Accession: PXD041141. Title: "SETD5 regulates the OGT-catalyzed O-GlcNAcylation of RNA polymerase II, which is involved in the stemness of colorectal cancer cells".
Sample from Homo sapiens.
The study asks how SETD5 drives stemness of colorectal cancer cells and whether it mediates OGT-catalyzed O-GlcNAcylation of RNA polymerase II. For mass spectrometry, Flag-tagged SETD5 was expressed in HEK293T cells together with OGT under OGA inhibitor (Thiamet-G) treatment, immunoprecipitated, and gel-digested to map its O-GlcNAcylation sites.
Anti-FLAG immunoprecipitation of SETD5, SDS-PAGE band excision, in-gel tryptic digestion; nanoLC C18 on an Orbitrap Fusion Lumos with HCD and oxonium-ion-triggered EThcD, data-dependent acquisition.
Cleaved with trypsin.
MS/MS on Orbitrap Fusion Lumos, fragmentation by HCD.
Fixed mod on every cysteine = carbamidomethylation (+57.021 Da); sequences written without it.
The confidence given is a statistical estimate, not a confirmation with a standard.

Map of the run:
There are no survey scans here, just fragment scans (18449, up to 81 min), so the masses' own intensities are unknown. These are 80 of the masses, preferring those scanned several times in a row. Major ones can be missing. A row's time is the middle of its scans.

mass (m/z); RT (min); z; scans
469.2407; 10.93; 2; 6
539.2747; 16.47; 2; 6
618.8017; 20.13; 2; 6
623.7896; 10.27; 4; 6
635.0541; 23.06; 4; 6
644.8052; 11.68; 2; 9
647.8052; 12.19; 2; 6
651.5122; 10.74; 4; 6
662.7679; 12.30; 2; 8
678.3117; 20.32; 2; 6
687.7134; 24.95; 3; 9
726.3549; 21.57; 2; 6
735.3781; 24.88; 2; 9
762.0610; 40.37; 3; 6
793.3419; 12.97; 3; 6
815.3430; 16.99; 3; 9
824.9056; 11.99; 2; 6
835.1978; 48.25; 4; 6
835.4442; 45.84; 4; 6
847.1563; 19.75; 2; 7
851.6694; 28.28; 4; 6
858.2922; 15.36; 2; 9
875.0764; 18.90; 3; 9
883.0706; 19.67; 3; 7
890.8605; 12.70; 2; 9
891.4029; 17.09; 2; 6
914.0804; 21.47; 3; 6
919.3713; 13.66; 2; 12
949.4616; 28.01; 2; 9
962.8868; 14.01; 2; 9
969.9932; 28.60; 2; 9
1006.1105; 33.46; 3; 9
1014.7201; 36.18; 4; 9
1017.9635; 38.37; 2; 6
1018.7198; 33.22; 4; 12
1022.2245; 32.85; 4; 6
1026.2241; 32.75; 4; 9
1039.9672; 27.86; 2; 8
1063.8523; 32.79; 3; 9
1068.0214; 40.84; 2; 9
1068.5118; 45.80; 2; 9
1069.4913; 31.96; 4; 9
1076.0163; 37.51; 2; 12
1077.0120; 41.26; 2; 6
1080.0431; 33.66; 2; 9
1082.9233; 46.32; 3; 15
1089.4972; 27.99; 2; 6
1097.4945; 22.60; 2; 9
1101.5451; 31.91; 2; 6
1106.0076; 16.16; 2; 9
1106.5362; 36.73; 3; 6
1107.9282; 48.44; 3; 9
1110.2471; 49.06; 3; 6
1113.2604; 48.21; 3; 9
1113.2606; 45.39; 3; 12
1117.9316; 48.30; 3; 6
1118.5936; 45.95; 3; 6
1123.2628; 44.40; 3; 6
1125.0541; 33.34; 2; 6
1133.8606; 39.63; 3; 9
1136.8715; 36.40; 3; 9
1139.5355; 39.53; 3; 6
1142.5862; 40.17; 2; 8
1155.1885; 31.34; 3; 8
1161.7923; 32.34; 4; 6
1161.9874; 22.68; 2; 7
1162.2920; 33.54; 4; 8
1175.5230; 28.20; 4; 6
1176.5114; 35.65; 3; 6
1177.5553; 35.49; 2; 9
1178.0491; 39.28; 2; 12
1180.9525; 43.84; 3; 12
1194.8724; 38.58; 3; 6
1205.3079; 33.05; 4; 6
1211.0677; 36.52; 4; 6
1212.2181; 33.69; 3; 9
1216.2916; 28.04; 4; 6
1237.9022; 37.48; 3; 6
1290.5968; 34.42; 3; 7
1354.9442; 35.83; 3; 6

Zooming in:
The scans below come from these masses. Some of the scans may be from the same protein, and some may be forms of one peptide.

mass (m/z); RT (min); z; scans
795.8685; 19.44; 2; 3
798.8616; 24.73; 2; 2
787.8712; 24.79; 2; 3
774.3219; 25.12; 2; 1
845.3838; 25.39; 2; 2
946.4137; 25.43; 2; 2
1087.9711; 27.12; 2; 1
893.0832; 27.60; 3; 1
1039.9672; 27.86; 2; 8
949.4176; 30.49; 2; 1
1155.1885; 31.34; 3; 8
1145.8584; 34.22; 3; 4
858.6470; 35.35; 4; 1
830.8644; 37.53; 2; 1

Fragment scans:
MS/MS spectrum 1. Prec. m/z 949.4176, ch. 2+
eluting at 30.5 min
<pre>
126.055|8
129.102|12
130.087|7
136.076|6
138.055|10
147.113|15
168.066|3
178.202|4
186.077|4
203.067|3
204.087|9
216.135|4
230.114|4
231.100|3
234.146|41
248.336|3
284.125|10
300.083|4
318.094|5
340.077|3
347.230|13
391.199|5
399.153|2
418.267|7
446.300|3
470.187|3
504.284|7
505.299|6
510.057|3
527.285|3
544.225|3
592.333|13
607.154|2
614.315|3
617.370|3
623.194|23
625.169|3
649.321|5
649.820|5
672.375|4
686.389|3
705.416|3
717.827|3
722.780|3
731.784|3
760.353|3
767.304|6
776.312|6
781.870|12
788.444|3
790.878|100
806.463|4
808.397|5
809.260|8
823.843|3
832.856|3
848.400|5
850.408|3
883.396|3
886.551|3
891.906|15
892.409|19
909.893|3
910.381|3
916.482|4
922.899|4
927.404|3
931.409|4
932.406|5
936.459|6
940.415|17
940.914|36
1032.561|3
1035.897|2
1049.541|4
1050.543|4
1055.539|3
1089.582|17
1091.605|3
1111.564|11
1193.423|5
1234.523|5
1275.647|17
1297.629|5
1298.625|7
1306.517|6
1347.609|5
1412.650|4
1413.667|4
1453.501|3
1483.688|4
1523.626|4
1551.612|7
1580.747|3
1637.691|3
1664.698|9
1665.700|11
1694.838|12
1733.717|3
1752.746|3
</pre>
Leading candidate: DSDPADGEGPETLSSALSK + a sodium ion in place of a proton (+21.982 Da) (site open)
Chance of being right: 90%
Protein: Histone-lysine N-methyltransferase SETD5 (SETD5, Q9C0A6)
Annotated peaks:
129.102	y1-H2O
130.087	y1-NH3
147.113	y1
203.067	b2
216.135	y2-H2O
231.100	internal ET
234.146	y2
284.125	internal DPA
300.083	b3-H2O
318.094	b3
347.230	y3
418.267	y4
505.299	y5
592.333	y6
623.194	b6
705.416	y7
781.870	y16-H2O^2
790.878	y16^2
806.463	y8
809.260	b8
883.396	y18-NH3^2
891.906	y18^2
892.409	y18^2 iso1
940.415	prec-H2O^2
940.914	prec-NH3^2
1032.561	y10
1089.582	y11
1193.423	b12
1275.647	y13
1306.517	b13
1412.650	y14
1483.688	y15
1523.626	a16
1551.612	b16
1580.747	y16
1664.698	b17
1665.700	b17 iso1
1733.717	b18-H2O

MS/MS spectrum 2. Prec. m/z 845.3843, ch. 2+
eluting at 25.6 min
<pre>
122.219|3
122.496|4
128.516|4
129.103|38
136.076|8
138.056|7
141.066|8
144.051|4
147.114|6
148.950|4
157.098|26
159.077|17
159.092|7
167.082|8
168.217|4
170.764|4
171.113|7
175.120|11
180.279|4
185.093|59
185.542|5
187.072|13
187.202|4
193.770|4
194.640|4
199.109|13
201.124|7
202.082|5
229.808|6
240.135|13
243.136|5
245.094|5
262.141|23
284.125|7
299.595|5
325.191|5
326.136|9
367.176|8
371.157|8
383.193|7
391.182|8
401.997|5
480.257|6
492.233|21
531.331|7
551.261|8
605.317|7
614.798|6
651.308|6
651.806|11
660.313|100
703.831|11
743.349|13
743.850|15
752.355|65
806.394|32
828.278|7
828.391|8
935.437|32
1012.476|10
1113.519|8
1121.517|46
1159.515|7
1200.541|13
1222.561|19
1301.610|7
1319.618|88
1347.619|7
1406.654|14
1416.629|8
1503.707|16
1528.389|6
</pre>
Leading candidate: GEPSPTWESNITEKD
Chance of being right: 99%
Protein: Histone-lysine N-methyltransferase SETD5 (SETD5, Q9C0A6)
Annotated peaks:
157.098	internal PS-CO
159.077	a2
159.092	W immonium
167.082	internal PS-H2O
171.113	internal PT-CO
185.093	internal PS
187.072	b2
199.109	internal PT
202.082	internal SN
262.141	y2
284.125	b3
371.157	b4
383.193	internal PSPT
391.182	y3
492.233	y4
605.317	y5
651.308	y11-H2O^2
660.313	y11^2
703.831	y12^2
743.349	y13-H2O^2
743.850	y13-NH3^2
752.355	y13^2
806.394	y7
935.437	y8
1121.517	y9
1222.561	y10
1301.610	y11-H2O
1319.618	y11
1406.654	y12
1503.707	y13

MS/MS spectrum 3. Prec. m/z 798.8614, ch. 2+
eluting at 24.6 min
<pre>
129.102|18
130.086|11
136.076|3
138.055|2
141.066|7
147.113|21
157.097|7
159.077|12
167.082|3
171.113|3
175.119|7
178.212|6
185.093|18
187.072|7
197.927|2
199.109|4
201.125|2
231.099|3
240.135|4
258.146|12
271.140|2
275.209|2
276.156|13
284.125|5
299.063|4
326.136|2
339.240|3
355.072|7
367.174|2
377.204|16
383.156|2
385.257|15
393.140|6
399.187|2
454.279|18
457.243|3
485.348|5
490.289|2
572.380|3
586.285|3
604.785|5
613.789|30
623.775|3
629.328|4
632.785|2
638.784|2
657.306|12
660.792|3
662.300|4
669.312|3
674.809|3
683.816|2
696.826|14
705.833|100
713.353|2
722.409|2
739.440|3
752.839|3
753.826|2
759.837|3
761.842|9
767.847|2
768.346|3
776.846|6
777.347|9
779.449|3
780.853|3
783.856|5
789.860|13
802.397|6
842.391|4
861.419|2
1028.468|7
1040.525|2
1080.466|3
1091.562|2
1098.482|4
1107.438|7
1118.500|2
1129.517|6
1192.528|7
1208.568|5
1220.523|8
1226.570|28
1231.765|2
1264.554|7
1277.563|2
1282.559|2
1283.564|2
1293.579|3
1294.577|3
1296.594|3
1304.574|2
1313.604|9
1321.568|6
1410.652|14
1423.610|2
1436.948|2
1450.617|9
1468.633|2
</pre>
Relative to scan 2, this peptide measures about 93.05 Da lighter. The peaks in common include that scan's b2 and b3. Shifted by that mass, divided by the ion's charge: scan 2's y8 to 842.391 (y7 here), y9 to 1028.468 (y8 here), y10 to 1129.517 (y9 here), y11 to 1226.570 (y10 here), y11^2 to 613.789 (y10^2 here).
Leading candidate: GEPSPTWESNITEK plus a sodium ion in place of a proton (+21.982 Da), site not determined
Chance of being right: 90%
Protein: Histone-lysine N-methyltransferase SETD5 (SETD5, Q9C0A6)
Annotated peaks:
129.102	y1-H2O
130.086	y1-NH3
147.113	y1
157.097	internal PS-CO
159.077	a2
167.082	internal PS-H2O
171.113	internal PT-CO
185.093	internal PS
187.072	b2
199.109	internal PT
231.099	internal TE
258.146	y2-H2O
276.156	y2
284.125	b3
377.204	y3
490.289	y4
604.785	y10-H2O^2
613.789	y10^2
657.306	y11^2
696.826	y12-H2O^2
705.833	y12^2
761.842	y13-NH3^2
789.860	prec-H2O^2
842.391	y7
1028.468	y8
1107.438	b10
1129.517	y9
1192.528	a11
1208.568	y10-H2O
1220.523	b11
1226.570	y10
1293.579	a12
1294.577	a12 iso1
1313.604	y11
1321.568	b12
1410.652	y12
1450.617	b13

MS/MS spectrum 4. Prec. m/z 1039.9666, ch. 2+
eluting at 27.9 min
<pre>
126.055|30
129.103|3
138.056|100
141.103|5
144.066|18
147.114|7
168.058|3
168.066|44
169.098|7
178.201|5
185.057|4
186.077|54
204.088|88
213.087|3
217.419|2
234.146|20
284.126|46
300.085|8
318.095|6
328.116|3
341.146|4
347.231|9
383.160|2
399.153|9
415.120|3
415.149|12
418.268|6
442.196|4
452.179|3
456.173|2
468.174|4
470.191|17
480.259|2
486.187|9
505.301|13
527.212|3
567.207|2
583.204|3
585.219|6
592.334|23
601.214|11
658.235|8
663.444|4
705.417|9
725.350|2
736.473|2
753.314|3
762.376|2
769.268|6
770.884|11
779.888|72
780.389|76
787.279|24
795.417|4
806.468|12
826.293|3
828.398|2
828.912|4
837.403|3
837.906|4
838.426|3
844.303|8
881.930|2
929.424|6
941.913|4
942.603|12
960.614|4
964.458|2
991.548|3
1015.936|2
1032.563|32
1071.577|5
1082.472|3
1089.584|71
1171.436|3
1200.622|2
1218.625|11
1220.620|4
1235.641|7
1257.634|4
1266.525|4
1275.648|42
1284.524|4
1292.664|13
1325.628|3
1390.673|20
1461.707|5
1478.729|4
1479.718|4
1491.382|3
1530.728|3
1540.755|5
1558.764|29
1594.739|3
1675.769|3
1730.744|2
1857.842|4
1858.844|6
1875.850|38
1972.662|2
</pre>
Leading candidate: DSDPADGEGPETLSSALSK with O-linked sugar of composition HexNAc1 (+203.079 Da); the site is not settled
Chance of being right: 90%
Protein: Histone-lysine N-methyltransferase SETD5 (SETD5, Q9C0A6)
Annotated peaks:
129.103	y1-H2O
138.056	ox HexNAc fragment
141.103	internal PA-CO
144.066	ox HexNAc fragment
147.114	y1
168.066	ox HexNAc-2H2O
169.098	internal PA
185.057	b2-H2O
186.077	ox HexNAc-H2O
204.088	ox HexNAc
213.087	internal DP
234.146	y2
284.126	internal DPA
300.085	b3-H2O
318.095	b3
341.146	internal PADG
347.231	y3
399.153	internal DPAD
415.149	b4
418.268	y4
468.174	b5-H2O
470.191	internal PADGE
486.187	b5
505.301	y5
527.212	internal PADGEG
583.204	b6-H2O
592.334	y6
601.214	b6
658.235	b7
705.417	y7
769.268	b8-H2O
770.884	y16-H2O^2
779.888	y16^2
780.389	y16^2 iso1
787.279	b8
806.468	y8
826.293	b9-H2O
828.398	y17-H2O^2
837.403	y17^2
837.906	y17^2 iso1
844.303	b9
1032.563	y10
1071.577	y11-H2O
1089.584	y11
1171.436	b12
1200.622	y12-H2O
1218.625	y12
1257.634	y13-H2O
1266.525	b13-H2O
1275.648	y13
1284.524	b13
1390.673	y14
1461.707	y15
1540.755	y16-H2O
1558.764	y16
1875.850	Y0

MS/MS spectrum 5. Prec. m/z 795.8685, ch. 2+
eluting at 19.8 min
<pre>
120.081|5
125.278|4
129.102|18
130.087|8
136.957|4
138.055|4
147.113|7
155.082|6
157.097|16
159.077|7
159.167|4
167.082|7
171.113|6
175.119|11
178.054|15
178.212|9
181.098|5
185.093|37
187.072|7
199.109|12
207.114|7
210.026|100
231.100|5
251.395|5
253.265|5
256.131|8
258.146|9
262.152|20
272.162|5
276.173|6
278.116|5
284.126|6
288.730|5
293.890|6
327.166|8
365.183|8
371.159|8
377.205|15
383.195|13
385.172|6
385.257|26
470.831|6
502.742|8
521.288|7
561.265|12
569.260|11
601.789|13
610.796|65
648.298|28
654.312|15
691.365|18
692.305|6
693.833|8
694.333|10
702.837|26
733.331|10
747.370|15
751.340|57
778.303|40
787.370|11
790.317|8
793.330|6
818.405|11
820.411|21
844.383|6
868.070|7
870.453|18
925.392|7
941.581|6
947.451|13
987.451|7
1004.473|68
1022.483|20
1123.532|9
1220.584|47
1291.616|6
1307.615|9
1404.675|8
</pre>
Compared with scan 3, the neutral mass is about 5.99 Da lighter. The peaks in common include scan 3's b2, b3, y1 and y3. Moved by the same mass, divided by the ion's charge: scan 3's y8 to 1022.483, y9 to 1123.532, y10 to 1220.584, y10^2 to 610.796, y11 to 1307.615.
Leading candidate: GEPSPTW[Oxidation]ESNITEK
Chance of being right: 90%
Protein: Histone-lysine N-methyltransferase SETD5 (SETD5, Q9C0A6)
Annotated peaks:
129.102	y1-H2O
130.087	y1-NH3
147.113	y1
159.077	a2
187.072	b2
256.131	a3
258.146	y2-H2O
284.126	b3
371.159	b4
377.205	y3
383.195	internal PSPT
502.742	y8-H2O^2
569.260	b6
601.789	y10-H2O^2
610.796	y10^2
654.312	y11^2
691.365	y6
693.833	y12-H2O^2
694.333	y12-H2O^2 iso1
702.837	y12^2
820.411	y7
1004.473	y8-H2O
1022.483	y8
1123.532	y9
1220.584	y10
1307.615	y11
1404.675	y12

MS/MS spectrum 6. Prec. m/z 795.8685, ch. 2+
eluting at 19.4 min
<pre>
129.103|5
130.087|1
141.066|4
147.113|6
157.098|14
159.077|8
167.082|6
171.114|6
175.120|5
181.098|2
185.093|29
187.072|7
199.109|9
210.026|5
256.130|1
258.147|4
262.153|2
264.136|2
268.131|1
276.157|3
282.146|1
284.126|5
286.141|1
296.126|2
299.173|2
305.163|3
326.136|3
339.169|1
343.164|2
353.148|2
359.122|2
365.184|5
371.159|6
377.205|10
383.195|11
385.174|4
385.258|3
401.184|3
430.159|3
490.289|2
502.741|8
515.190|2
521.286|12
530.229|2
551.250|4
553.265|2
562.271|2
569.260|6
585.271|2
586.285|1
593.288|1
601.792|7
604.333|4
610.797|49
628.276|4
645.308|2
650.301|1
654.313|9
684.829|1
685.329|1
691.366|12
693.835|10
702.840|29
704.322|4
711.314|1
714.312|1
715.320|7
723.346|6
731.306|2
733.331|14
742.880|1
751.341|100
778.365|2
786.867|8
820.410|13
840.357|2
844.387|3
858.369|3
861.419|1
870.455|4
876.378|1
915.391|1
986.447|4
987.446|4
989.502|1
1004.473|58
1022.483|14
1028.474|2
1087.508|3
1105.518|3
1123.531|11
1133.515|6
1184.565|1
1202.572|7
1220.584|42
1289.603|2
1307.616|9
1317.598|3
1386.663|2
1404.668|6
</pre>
The same precursor as scan 5 and at about the same time. Shared peaks include that scan's y8, y9, y10, y10^2, y11, y11^2, y12 and y12^2.
Leading candidate: GEPSPTW[Oxidation]ESNITEK
Chance of being right: 90%
Protein: Histone-lysine N-methyltransferase SETD5 (SETD5, Q9C0A6)
Annotated peaks:
129.103	y1-H2O
130.087	y1-NH3
147.113	y1
157.098	internal PS-CO
159.077	a2
167.082	internal PS-H2O
171.114	internal PT-CO
181.098	internal PT-H2O
185.093	internal PS
187.072	b2
199.109	internal PT
256.130	a3
258.147	y2-H2O
264.136	internal PSP-H2O
268.131	internal SPT-H2O
276.157	y2
282.146	internal PSP
284.126	b3
286.141	internal SPT
343.164	a4
353.148	b4-H2O
371.159	b4
377.205	y3
383.195	internal PSPT
401.184	internal PTW[Oxidation]
490.289	y4
502.741	y8-H2O^2
530.229	internal PTW[Oxidation]E
551.250	b6-H2O
553.265	y9-H2O^2
562.271	y9^2
569.260	b6
585.271	internal PSPTW[Oxidation]
601.792	y10-H2O^2
604.333	y5
610.797	y10^2
645.308	y11-H2O^2
654.313	y11^2
691.366	y6
693.835	y12-H2O^2
702.840	y12^2
714.312	internal PSPTW[Oxidation]E
731.306	internal PTW[Oxidation]ESN
786.867	prec-H2O^2
820.410	y7
1004.473	y8-H2O
1022.483	y8
1105.518	y9-H2O
1123.531	y9
1202.572	y10-H2O
1220.584	y10
1289.603	y11-H2O
1307.616	y11
1386.663	y12-H2O
1404.668	y12

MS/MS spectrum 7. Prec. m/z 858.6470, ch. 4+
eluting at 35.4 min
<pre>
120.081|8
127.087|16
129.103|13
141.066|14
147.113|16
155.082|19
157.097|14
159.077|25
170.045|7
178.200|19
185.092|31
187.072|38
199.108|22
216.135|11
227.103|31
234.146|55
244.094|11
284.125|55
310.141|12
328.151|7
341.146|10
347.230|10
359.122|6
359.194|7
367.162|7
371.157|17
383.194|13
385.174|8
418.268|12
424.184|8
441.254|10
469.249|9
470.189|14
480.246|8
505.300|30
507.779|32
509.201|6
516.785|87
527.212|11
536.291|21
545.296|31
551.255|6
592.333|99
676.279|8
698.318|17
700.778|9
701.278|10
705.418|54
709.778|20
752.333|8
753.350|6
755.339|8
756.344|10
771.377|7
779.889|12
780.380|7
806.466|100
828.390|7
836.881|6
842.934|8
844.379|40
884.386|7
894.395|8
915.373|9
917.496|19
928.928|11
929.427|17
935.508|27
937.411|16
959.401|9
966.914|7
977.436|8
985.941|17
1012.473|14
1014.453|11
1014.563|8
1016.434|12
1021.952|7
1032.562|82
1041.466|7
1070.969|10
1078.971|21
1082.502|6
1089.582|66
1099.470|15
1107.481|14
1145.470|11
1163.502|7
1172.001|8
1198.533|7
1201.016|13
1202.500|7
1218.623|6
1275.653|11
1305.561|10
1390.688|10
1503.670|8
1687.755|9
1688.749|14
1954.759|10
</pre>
Relative to scan 2, this peptide measures about 1741.80 Da heavier. Recurring here: that scan's b2, b3 and b4.
Leading candidate: GEPSPTWESNITEKDSDPADGEGPETLSSALSK
Chance of being right: 99%
Protein: Histone-lysine N-methyltransferase SETD5 (SETD5, Q9C0A6)
Annotated peaks:
127.087	internal GP-CO
129.103	y1-H2O
147.113	y1
155.082	internal GP
157.097	internal PS-CO
159.077	a2
185.092	internal PS
187.072	b2
199.108	internal PT
216.135	y2-H2O
227.103	internal EP
234.146	y2
244.094	internal ADG
284.125	b3
310.141	internal PET-H2O
328.151	internal PET
341.146	internal PADG
347.230	y3
359.122	internal DGEG
359.194	internal TEK
371.157	b4
383.194	internal PSPT
385.174	internal GPET
418.268	y4
470.189	internal PADGE
505.300	y5
507.779	y10-H2O^2
516.785	y10^2
527.212	internal PADGEG
536.291	y11-H2O^2
545.296	y11^2
592.333	y6
698.318	internal PSPTWE
705.418	y7
755.339	b7
771.377	y16-NH3^2
779.889	y16^2
806.466	y8
828.390	y17-H2O^2
884.386	b8
917.496	y9-H2O
929.427	y19-H2O^2
935.508	y9
937.411	b17^2
985.941	b18^2
1032.562	y10
1078.971	b20^2
1082.502	y31^3
1089.582	y11
1107.481	b21^2
1172.001	b22^2
1198.533	b11
1218.623	y12
1275.653	y13

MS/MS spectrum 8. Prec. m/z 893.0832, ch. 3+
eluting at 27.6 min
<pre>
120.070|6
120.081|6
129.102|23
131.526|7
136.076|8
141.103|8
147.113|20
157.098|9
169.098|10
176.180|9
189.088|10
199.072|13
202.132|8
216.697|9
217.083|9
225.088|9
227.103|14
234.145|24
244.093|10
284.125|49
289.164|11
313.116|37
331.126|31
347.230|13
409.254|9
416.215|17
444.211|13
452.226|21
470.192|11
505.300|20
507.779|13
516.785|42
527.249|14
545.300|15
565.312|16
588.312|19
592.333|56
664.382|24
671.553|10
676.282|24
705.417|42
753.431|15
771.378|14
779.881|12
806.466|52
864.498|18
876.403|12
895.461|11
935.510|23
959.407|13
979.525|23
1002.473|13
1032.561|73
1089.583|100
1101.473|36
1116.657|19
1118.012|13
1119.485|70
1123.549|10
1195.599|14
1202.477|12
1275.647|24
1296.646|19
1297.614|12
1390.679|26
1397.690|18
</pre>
Compared with scan 7, this peptide measures about 754.33 Da lighter. The peaks in common include that scan's y8, y9, y10, y10^2, y11, y11^2, y13 and y16^2. Shifted by that mass: that scan's b11 to 444.211 (b4 here).
Leading candidate: ESNITEKDSDPADGEGPETLSSALSK
Chance of being right: 99%
Protein: Histone-lysine N-methyltransferase SETD5 (SETD5, Q9C0A6)
Annotated peaks:
129.102	y1-H2O
141.103	internal PA-CO
147.113	y1
169.098	internal PA
189.088	a2
199.072	b2-H2O
217.083	b2
227.103	internal PE
234.145	y2
244.093	internal ADG
284.125	internal DPA
313.116	b3-H2O
331.126	b3
347.230	y3
416.215	a4
444.211	b4
470.192	internal PADGE
505.300	y5
507.779	y10-H2O^2
516.785	y10^2
527.249	b5-H2O
545.300	y11^2
592.333	y6
705.417	y7
771.378	y16-NH3^2
779.881	y16^2
806.466	y8
935.510	y9
1002.473	y20^2
1032.561	y10
1089.583	y11
1101.473	b10-H2O
1119.485	b10
1275.647	y13
1390.679	y14

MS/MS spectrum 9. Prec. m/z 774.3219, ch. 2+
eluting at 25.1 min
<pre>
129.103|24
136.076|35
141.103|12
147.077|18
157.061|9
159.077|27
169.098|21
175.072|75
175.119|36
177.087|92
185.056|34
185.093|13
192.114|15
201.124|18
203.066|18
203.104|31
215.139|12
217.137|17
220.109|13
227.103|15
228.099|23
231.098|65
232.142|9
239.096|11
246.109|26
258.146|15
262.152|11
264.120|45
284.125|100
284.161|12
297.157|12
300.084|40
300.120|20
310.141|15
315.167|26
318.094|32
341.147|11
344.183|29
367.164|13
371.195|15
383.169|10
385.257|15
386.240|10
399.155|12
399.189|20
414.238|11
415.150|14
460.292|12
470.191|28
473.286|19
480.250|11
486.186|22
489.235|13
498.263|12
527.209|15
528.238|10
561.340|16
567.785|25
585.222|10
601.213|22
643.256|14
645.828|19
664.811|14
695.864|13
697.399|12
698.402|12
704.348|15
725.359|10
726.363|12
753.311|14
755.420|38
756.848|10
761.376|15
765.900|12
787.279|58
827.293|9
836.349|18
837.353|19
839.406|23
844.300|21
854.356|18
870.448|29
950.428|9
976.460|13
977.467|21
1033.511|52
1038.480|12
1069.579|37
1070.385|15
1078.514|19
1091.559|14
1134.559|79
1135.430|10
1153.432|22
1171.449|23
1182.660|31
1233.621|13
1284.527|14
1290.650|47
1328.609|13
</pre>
Leading candidate: DSDPADGEGPETLSSA
Chance of being right: 99%
Protein: Histone-lysine N-methyltransferase SETD5 (SETD5, Q9C0A6)
Annotated peaks:
159.077	y2-H2O
175.072	a2
177.087	y2
185.056	b2-H2O
203.066	b2
246.109	y3-H2O
264.120	y3
284.125	internal DPA
300.084	b3-H2O
300.120	internal SDP
318.094	b3
341.147	internal PADG
344.183	internal ETL
399.155	internal DPAD
415.150	b4
470.191	internal PADGE
486.186	b5
527.209	internal PADGEG
601.213	b6
704.348	y7
761.376	y8
787.279	b8
844.300	b9
1070.385	b11
1153.432	b12-H2O
1171.449	b12
1284.527	b13

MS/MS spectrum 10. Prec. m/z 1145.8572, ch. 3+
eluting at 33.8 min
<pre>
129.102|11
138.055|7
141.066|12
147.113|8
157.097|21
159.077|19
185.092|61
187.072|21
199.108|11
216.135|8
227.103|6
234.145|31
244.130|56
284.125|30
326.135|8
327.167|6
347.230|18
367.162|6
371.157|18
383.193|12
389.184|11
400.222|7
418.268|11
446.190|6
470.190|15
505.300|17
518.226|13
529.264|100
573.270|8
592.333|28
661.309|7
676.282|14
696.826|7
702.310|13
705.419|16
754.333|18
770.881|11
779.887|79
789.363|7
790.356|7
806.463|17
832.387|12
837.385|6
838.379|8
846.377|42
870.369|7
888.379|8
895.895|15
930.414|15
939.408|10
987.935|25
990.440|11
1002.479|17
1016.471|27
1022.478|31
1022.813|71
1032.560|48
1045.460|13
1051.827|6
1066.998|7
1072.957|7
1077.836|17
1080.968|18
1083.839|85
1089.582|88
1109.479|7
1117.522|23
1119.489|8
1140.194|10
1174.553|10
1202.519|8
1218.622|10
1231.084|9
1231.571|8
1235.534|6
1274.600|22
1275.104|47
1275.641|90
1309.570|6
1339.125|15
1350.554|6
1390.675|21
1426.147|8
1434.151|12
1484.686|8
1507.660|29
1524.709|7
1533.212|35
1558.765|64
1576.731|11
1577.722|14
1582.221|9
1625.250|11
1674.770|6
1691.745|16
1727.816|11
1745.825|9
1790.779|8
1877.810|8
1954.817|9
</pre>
Relative to scan 7, the neutral mass is about 3.99 Da heavier. The peaks in common include scan 7's y6, y7, y8, y10, y11, y12, y13 and y16^2. Shifted by that mass, divided by the ion's charge: scan 7's b8 to 888.379, b17^2 to 939.408, b18^2 to 987.935, b20^2 to 1080.968, b21^2 to 1109.479.
Leading candidate: GEPSPTW[Trp->Kynurenin]ESNITEKDSDPADGEGPETLSSALSK
Chance of being right: 90%
Protein: Histone-lysine N-methyltransferase SETD5 (SETD5, Q9C0A6)
Annotated peaks:
129.102	y1-H2O
147.113	y1
157.097	internal PS-CO
159.077	a2
185.092	internal PS
187.072	b2
199.108	internal PT
216.135	y2-H2O
227.103	internal EP
234.145	y2
244.130	internal KD
284.125	b3
347.230	y3
371.157	b4
383.193	internal PSPT
389.184	internal PTW[Trp->Kynurenin]
418.268	y4
446.190	internal KDSD
470.190	internal PADGE
505.300	y5
518.226	internal PTW[Trp->Kynurenin]E
573.270	internal PSPTW[Trp->Kynurenin]
592.333	y6
702.310	internal PSPTW[Trp->Kynurenin]E
705.419	y7
770.881	y16-H2O^2
779.887	y16^2
806.463	y8
838.379	b15^2
870.369	b8-H2O
888.379	b8
939.408	b17^2
987.935	b18^2
1002.479	y20^2
1032.560	y10
1066.998	y21^2
1080.968	b20^2
1083.839	y31^3
1089.582	y11
1109.479	b21^2
1117.522	y22^2
1140.194	prec-NH3^3
1218.622	y12
1231.084	y24^2
1274.600	y25^2
1275.104	y25^2 iso1
1275.641	y13
1339.125	y26^2
1390.675	y14
1434.151	y27^2
1484.686	y28^2
1524.709	y29-NH3^2
1533.212	y29^2
1558.765	y16
1576.731	y30^2
1625.250	y31^2
1877.810	b17

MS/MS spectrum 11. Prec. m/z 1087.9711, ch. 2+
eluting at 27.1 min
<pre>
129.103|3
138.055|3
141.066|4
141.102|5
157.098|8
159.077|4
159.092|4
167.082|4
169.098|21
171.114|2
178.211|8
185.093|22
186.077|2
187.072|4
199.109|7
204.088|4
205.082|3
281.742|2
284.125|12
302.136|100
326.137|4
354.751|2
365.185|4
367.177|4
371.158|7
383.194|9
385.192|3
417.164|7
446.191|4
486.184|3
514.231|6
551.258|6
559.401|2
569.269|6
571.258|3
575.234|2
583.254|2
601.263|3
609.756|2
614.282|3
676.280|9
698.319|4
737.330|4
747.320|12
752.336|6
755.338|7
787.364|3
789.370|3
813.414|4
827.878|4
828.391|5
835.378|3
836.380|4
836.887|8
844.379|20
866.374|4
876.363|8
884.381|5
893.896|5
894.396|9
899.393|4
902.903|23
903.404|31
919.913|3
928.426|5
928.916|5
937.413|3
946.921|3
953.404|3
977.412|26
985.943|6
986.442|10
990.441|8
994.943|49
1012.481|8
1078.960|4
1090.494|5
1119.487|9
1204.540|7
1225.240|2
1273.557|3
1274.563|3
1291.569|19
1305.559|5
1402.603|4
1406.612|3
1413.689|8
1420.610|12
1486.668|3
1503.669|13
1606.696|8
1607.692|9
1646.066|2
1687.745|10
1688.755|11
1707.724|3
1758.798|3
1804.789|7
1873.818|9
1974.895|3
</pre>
Relative to scan 2, the neutral mass is about 485.17 Da heavier. Recurring here: that scan's b2, b3 and b4. Shifted by that mass: scan 2's y2 to 747.320 (y7 here), y3 to 876.363 (y8 here), y4 to 977.412 (y9 here), y5 to 1090.494 (y10 here), y7 to 1291.569 (y12 here).
Leading candidate: GEPSPTWESNITEKDSDPAD
Chance of being right: 99%
Protein: Histone-lysine N-methyltransferase SETD5 (SETD5, Q9C0A6)
Annotated peaks:
141.102	internal PA-CO
157.098	internal PS-CO
159.077	a2
159.092	W immonium
167.082	internal PS-H2O
169.098	internal PA
171.114	internal PT-CO
185.093	internal PS
187.072	b2
199.109	internal PT
205.082	y2
284.125	b3
302.136	y3
367.177	internal PTW-H2O
371.158	b4
383.194	internal PSPT
385.192	internal PTW
417.164	y4
446.191	internal KDSD
486.184	y5-H2O
514.231	internal PTWE
601.263	internal PTWES
698.319	internal PSPTWE
737.330	b7-H2O
747.320	y7
755.338	b7
836.380	b15^2
836.887	b15^2 iso1
866.374	b8-H2O
876.363	y8
884.381	b8
893.896	y16-H2O^2
894.396	y16-NH3^2
902.903	y16^2
903.404	y16^2 iso1
937.413	b17^2
953.404	b9-H2O
977.412	y9
985.943	b18^2
986.442	b18^2 iso1
994.943	y18^2
1078.960	prec-H2O^2
1090.494	y10
1204.540	y11
1273.557	y12-H2O
1274.563	y12-H2O iso1
1291.569	y12
1402.603	y13-H2O
1420.610	y13
1606.696	y14
1607.692	y14 iso1
1707.724	y15
1758.798	b16
1804.789	y16
1873.818	b17

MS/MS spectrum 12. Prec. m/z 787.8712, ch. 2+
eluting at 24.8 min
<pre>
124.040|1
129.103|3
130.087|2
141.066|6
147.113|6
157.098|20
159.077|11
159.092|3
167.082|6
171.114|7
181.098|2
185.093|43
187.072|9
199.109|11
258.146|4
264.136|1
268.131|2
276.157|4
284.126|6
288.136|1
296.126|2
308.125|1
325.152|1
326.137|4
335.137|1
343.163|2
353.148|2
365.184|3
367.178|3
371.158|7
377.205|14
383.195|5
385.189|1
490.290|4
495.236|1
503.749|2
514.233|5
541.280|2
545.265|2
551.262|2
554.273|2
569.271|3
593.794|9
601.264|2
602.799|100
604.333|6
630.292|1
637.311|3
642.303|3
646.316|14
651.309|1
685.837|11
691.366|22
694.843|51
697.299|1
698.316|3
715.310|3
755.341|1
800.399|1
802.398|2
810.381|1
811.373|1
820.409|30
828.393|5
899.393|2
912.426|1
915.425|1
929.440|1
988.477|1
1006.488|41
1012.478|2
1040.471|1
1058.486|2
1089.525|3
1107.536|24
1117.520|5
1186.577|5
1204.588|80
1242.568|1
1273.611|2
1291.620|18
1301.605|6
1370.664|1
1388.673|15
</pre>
Against scan 5, the neutral mass is about 15.99 Da lighter. Shared peaks include that scan's b2, b3, b4, y1, y3, y6 and y7. Moved by the same mass, divided by the ion's charge: scan 5's y8 to 1006.488, y9 to 1107.536, y10 to 1204.588, y10^2 to 602.799, y11 to 1291.620.
Leading candidate: GEPSPTWESNITEK
Chance of being right: 99%
Protein: Histone-lysine N-methyltransferase SETD5 (SETD5, Q9C0A6)
Annotated peaks:
129.103	y1-H2O
130.087	y1-NH3
147.113	y1
157.098	internal PS-CO
159.077	a2
159.092	W immonium
167.082	internal PS-H2O
171.114	internal PT-CO
181.098	internal PT-H2O
185.093	internal PS
187.072	b2
199.109	internal PT
258.146	y2-H2O
276.157	y2
284.126	b3
288.136	internal TW
343.163	a4
353.148	b4-H2O
367.178	internal PTW-H2O
371.158	b4
377.205	y3
383.195	internal PSPT
385.189	internal PTW
490.290	y4
495.236	y8-NH3^2
503.749	y8^2
514.233	internal PTWE
545.265	y9-H2O^2
554.273	y9^2
569.271	internal PSPTW
593.794	y10-H2O^2
601.264	internal PTWES
602.799	y10^2
604.333	y5
637.311	y11-H2O^2
646.316	y11^2
685.837	y12-H2O^2
691.366	y6
694.843	y12^2
698.316	internal PSPTWE
715.310	internal PTWESN
755.341	b7
802.398	y7-H2O
820.409	y7
988.477	y8-H2O
1006.488	y8
1089.525	y9-H2O
1107.536	y9
1186.577	y10-H2O
1204.588	y10
1273.611	y11-H2O
1291.620	y11
1370.664	y12-H2O
1388.673	y12

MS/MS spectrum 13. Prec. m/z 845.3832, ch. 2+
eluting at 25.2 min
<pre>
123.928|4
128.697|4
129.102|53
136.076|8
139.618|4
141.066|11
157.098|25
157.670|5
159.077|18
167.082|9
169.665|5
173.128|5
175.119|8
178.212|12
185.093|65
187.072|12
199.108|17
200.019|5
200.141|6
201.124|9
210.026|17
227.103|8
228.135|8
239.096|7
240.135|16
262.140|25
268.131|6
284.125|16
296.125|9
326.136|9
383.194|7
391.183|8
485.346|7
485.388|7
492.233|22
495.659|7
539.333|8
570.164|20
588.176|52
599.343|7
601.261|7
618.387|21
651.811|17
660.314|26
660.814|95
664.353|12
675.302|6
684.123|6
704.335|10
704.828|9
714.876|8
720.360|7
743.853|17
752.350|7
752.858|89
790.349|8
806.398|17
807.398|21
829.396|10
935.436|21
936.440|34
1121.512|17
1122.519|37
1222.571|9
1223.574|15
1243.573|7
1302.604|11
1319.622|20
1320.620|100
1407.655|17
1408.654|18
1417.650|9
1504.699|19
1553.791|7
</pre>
Same precursor as scan 2 and at about the same time. Shared peaks include that scan's y4, y7, y8, y9, y10, y11, y11^2 and y13^2.
Leading candidate: GEPSPTWESNITEKD
Chance of being right: 99%
Protein: Histone-lysine N-methyltransferase SETD5 (SETD5, Q9C0A6)
Annotated peaks:
159.077	a2
187.072	b2
262.140	y2
284.125	b3
391.183	y3
492.233	y4
660.314	y11^2
743.853	y13-NH3^2
752.350	y13^2
806.398	y7
935.436	y8
1121.512	y9
1222.571	y10
1302.604	y11-NH3
1319.622	y11

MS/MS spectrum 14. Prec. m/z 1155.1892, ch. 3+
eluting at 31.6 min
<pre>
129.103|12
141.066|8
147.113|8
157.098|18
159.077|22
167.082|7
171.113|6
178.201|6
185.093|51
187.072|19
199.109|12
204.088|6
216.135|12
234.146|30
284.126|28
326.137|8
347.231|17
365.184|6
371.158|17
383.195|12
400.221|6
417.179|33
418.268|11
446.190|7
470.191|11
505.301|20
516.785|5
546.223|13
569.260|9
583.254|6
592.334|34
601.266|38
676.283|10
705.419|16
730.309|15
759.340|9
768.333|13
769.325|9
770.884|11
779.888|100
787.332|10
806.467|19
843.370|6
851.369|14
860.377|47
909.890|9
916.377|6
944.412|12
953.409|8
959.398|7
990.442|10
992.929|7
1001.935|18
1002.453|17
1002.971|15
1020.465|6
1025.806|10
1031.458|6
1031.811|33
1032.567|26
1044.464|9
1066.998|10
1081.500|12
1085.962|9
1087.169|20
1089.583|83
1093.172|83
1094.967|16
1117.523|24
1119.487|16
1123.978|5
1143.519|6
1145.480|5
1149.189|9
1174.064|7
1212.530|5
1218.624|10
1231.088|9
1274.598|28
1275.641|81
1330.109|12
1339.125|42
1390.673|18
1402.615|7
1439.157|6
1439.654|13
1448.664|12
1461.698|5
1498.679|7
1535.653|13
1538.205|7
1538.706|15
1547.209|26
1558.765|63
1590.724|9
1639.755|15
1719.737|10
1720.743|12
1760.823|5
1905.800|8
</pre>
Against scan 7, this peptide measures about 31.99 Da heavier. The peaks in common include that scan's y7, y8, y10, y10^2, y11, y12, y13 and y16^2. Moved by the same mass, divided by the ion's charge: scan 7's b7 to 787.332, b8 to 916.377, b17^2 to 953.409, b18^2 to 1001.935, b20^2 to 1094.967.
Leading candidate: GEPSPTW[Dioxidation]ESNITEKDSDPADGEGPETLSSALSK
Chance of being right: 90%
Protein: Histone-lysine N-methyltransferase SETD5 (SETD5, Q9C0A6)
Annotated peaks:
129.103	y1-H2O
147.113	y1
157.098	internal PS-CO
159.077	a2
167.082	internal PS-H2O
171.113	internal PT-CO
185.093	internal PS
187.072	b2
199.109	internal PT
216.135	y2-H2O
234.146	y2
284.126	b3
347.231	y3
371.158	b4
383.195	internal PSPT
417.179	internal PTW[Dioxidation]
418.268	y4
446.190	internal KDSD
470.191	internal PADGE
505.301	y5
516.785	y10^2
546.223	internal PTW[Dioxidation]E
569.260	b6
592.334	y6
601.266	internal PSPTW[Dioxidation]
705.419	y7
730.309	internal PSPTW[Dioxidation]E
759.340	a7
769.325	b7-H2O
770.884	y16-H2O^2
779.888	y16^2
787.332	b7
806.467	y8
843.370	b15-H2O^2
916.377	b8
953.409	b17^2
992.929	b18-H2O^2
1001.935	b18^2
1032.567	y10
1066.998	y21^2
1085.962	b20-H2O^2
1089.583	y11
1093.172	y31^3
1094.967	b20^2
1117.523	y22^2
1149.189	prec-H2O^3
1174.064	y23^2
1212.530	b11-H2O
1218.624	y12
1231.088	y24^2
1274.598	y25^2
1275.641	y13
1330.109	y26-H2O^2
1339.125	y26^2
1390.673	y14
1439.157	y27-H2O^2
1439.654	y27-NH3^2
1498.679	y28^2
1538.205	y29-H2O^2
1538.706	y29-NH3^2
1547.209	y29^2
1558.765	y16
1590.724	y30^2
1760.823	y18
1905.800	b17

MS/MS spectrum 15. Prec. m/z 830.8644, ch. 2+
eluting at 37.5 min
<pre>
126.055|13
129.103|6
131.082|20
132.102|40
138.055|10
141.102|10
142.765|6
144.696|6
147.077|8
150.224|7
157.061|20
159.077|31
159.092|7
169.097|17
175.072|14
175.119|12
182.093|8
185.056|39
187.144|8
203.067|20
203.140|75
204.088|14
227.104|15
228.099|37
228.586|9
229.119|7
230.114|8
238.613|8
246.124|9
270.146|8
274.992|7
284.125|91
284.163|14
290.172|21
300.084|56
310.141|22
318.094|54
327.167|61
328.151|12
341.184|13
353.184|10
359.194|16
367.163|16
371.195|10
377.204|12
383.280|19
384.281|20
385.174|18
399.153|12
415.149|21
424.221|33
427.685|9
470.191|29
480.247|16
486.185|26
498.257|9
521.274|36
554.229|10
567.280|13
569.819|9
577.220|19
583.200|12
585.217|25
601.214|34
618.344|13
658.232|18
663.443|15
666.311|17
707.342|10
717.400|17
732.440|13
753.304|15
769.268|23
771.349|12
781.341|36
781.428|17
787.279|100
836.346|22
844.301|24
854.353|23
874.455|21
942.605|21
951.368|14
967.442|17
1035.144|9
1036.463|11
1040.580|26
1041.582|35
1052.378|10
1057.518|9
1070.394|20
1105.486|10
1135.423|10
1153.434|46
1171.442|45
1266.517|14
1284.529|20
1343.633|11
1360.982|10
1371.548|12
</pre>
Relative to scan 9, the neutral mass is about 113.09 Da heavier. The peaks in common include scan 9's b4, b5, b6, b8, b9, b11, b12 and b13. Moved by the same mass: that scan's y2 to 290.172 (y3 here), y3 to 377.204 (y4 here), y8 to 874.455 (y9 here).
Leading candidate: DSDPADGEGPETLSSAL
Chance of being right: 99%
Protein: Histone-lysine N-methyltransferase SETD5 (SETD5, Q9C0A6)
Annotated peaks:
132.102	y1
175.072	a2
185.056	b2-H2O
203.067	b2
203.140	y2
284.125	internal DPA
290.172	y3
300.084	b3-H2O
310.141	internal PET-H2O
318.094	b3
328.151	internal PET
359.194	y4-H2O
377.204	y4
385.174	internal GPET
399.153	internal DPAD
415.149	b4
470.191	internal PADGE
486.185	b5
583.200	b6-H2O
601.214	b6
658.232	b7
769.268	b8-H2O
787.279	b8
844.301	b9
874.455	y9
1052.378	b11-H2O
1070.394	b11
1153.434	b12-H2O
1171.442	b12
1266.517	b13-H2O
1284.529	b13
1343.633	y14
1371.548	b14

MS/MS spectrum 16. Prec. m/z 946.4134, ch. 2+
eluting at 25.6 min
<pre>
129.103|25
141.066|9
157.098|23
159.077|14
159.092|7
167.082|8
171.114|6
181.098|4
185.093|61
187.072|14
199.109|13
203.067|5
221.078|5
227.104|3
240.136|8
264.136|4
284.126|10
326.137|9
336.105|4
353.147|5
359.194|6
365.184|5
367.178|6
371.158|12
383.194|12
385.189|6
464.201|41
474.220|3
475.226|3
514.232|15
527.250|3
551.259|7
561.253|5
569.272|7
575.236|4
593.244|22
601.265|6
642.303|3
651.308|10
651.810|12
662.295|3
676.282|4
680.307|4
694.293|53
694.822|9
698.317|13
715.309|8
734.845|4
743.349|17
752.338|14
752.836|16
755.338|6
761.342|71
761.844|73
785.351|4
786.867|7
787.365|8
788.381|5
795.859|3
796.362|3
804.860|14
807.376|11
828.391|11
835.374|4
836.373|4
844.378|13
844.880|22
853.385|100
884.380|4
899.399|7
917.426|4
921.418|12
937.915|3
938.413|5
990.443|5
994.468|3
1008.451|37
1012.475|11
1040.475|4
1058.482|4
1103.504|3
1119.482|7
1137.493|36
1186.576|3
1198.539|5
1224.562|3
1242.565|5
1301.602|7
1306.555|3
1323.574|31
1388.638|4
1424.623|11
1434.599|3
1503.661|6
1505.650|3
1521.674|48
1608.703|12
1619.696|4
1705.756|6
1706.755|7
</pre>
Relative to scan 2, the neutral mass is about 202.06 Da heavier. Shared peaks include that scan's b2, b3 and b4. Shifted by that mass: that scan's y2 to 464.201 (y4 here), y3 to 593.244 (y5 here), y4 to 694.293 (y6 here), y5 to 807.376 (y7 here), y7 to 1008.451 (y9 here).
Leading candidate: GEPSPTWESNITEKDSD
Chance of being right: 99%
Protein: Histone-lysine N-methyltransferase SETD5 (SETD5, Q9C0A6)
Annotated peaks:
157.098	internal PS-CO
159.077	a2
159.092	W immonium
167.082	internal PS-H2O
171.114	internal PT-CO
181.098	internal PT-H2O
185.093	internal PS
187.072	b2
199.109	internal PT
203.067	y2-H2O
221.078	y2
227.104	internal EP
284.126	b3
336.105	y3
353.147	b4-H2O
359.194	internal TEK
367.178	internal PTW-H2O
371.158	b4
383.194	internal PSPT
385.189	internal PTW
464.201	y4
474.220	internal TEKD
514.232	internal PTWE
569.272	internal PSPTW
575.236	y5-H2O
593.244	y5
601.265	internal PTWES
662.295	y11^2
676.282	y6-H2O
694.293	y6
698.317	internal PSPTWE
715.309	internal PTWESN
752.338	y13-H2O^2
752.836	y13-H2O^2 iso1
755.338	b7
761.342	y13^2
761.844	y13^2 iso1
795.859	y14-H2O^2
796.362	y14-H2O^2 iso1
804.860	y14^2
807.376	y7
844.378	y15-H2O^2
844.880	y15-H2O^2 iso1
853.385	y15^2
884.380	b8
921.418	y8
990.443	y9-H2O
1008.451	y9
1119.482	y10-H2O
1137.493	y10
1198.539	b11
1306.555	y11-NH3
1323.574	y11
1424.623	y12
1503.661	y13-H2O
1521.674	y13
1608.703	y14
1705.756	y15
1706.755	y15 iso1

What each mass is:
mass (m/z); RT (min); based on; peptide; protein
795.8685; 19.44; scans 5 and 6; GEPSPTW[Oxidation]ESNITEK; SETD5
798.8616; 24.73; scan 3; GEPSPTWESNITEK plus a sodium ion in place of a proton (+21.982 Da), site not determined; SETD5
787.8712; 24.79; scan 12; GEPSPTWESNITEK; SETD5
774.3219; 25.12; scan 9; DSDPADGEGPETLSSA; SETD5
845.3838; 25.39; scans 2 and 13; GEPSPTWESNITEKD; SETD5
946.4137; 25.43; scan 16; GEPSPTWESNITEKDSD; SETD5
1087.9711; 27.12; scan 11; GEPSPTWESNITEKDSDPAD; SETD5
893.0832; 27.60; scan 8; ESNITEKDSDPADGEGPETLSSALSK; SETD5
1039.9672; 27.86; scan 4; DSDPADGEGPETLSSALSK with O-linked sugar of composition HexNAc1 (+203.079 Da) (unlocalised); SETD5
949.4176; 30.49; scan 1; DSDPADGEGPETLSSALSK plus a sodium ion in place of a proton (+21.982 Da), site not determined; SETD5
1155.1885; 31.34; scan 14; GEPSPTW[Dioxidation]ESNITEKDSDPADGEGPETLSSALSK; SETD5
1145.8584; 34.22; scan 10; GEPSPTW[Trp->Kynurenin]ESNITEKDSDPADGEGPETLSSALSK; SETD5
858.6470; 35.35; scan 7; GEPSPTWESNITEKDSDPADGEGPETLSSALSK; SETD5
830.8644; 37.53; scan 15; DSDPADGEGPETLSSAL; SETD5

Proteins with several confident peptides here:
- Scans 1, 2, 3, 4, 5, 6, 7, 8, 9, 10, 11, 12, 13, 14, 15 and 16: 9 peptides of Histone-lysine N-methyltransferase SETD5 (SETD5, Q9C0A6). These scans cover residues 1195-1227 of its 1442 residues.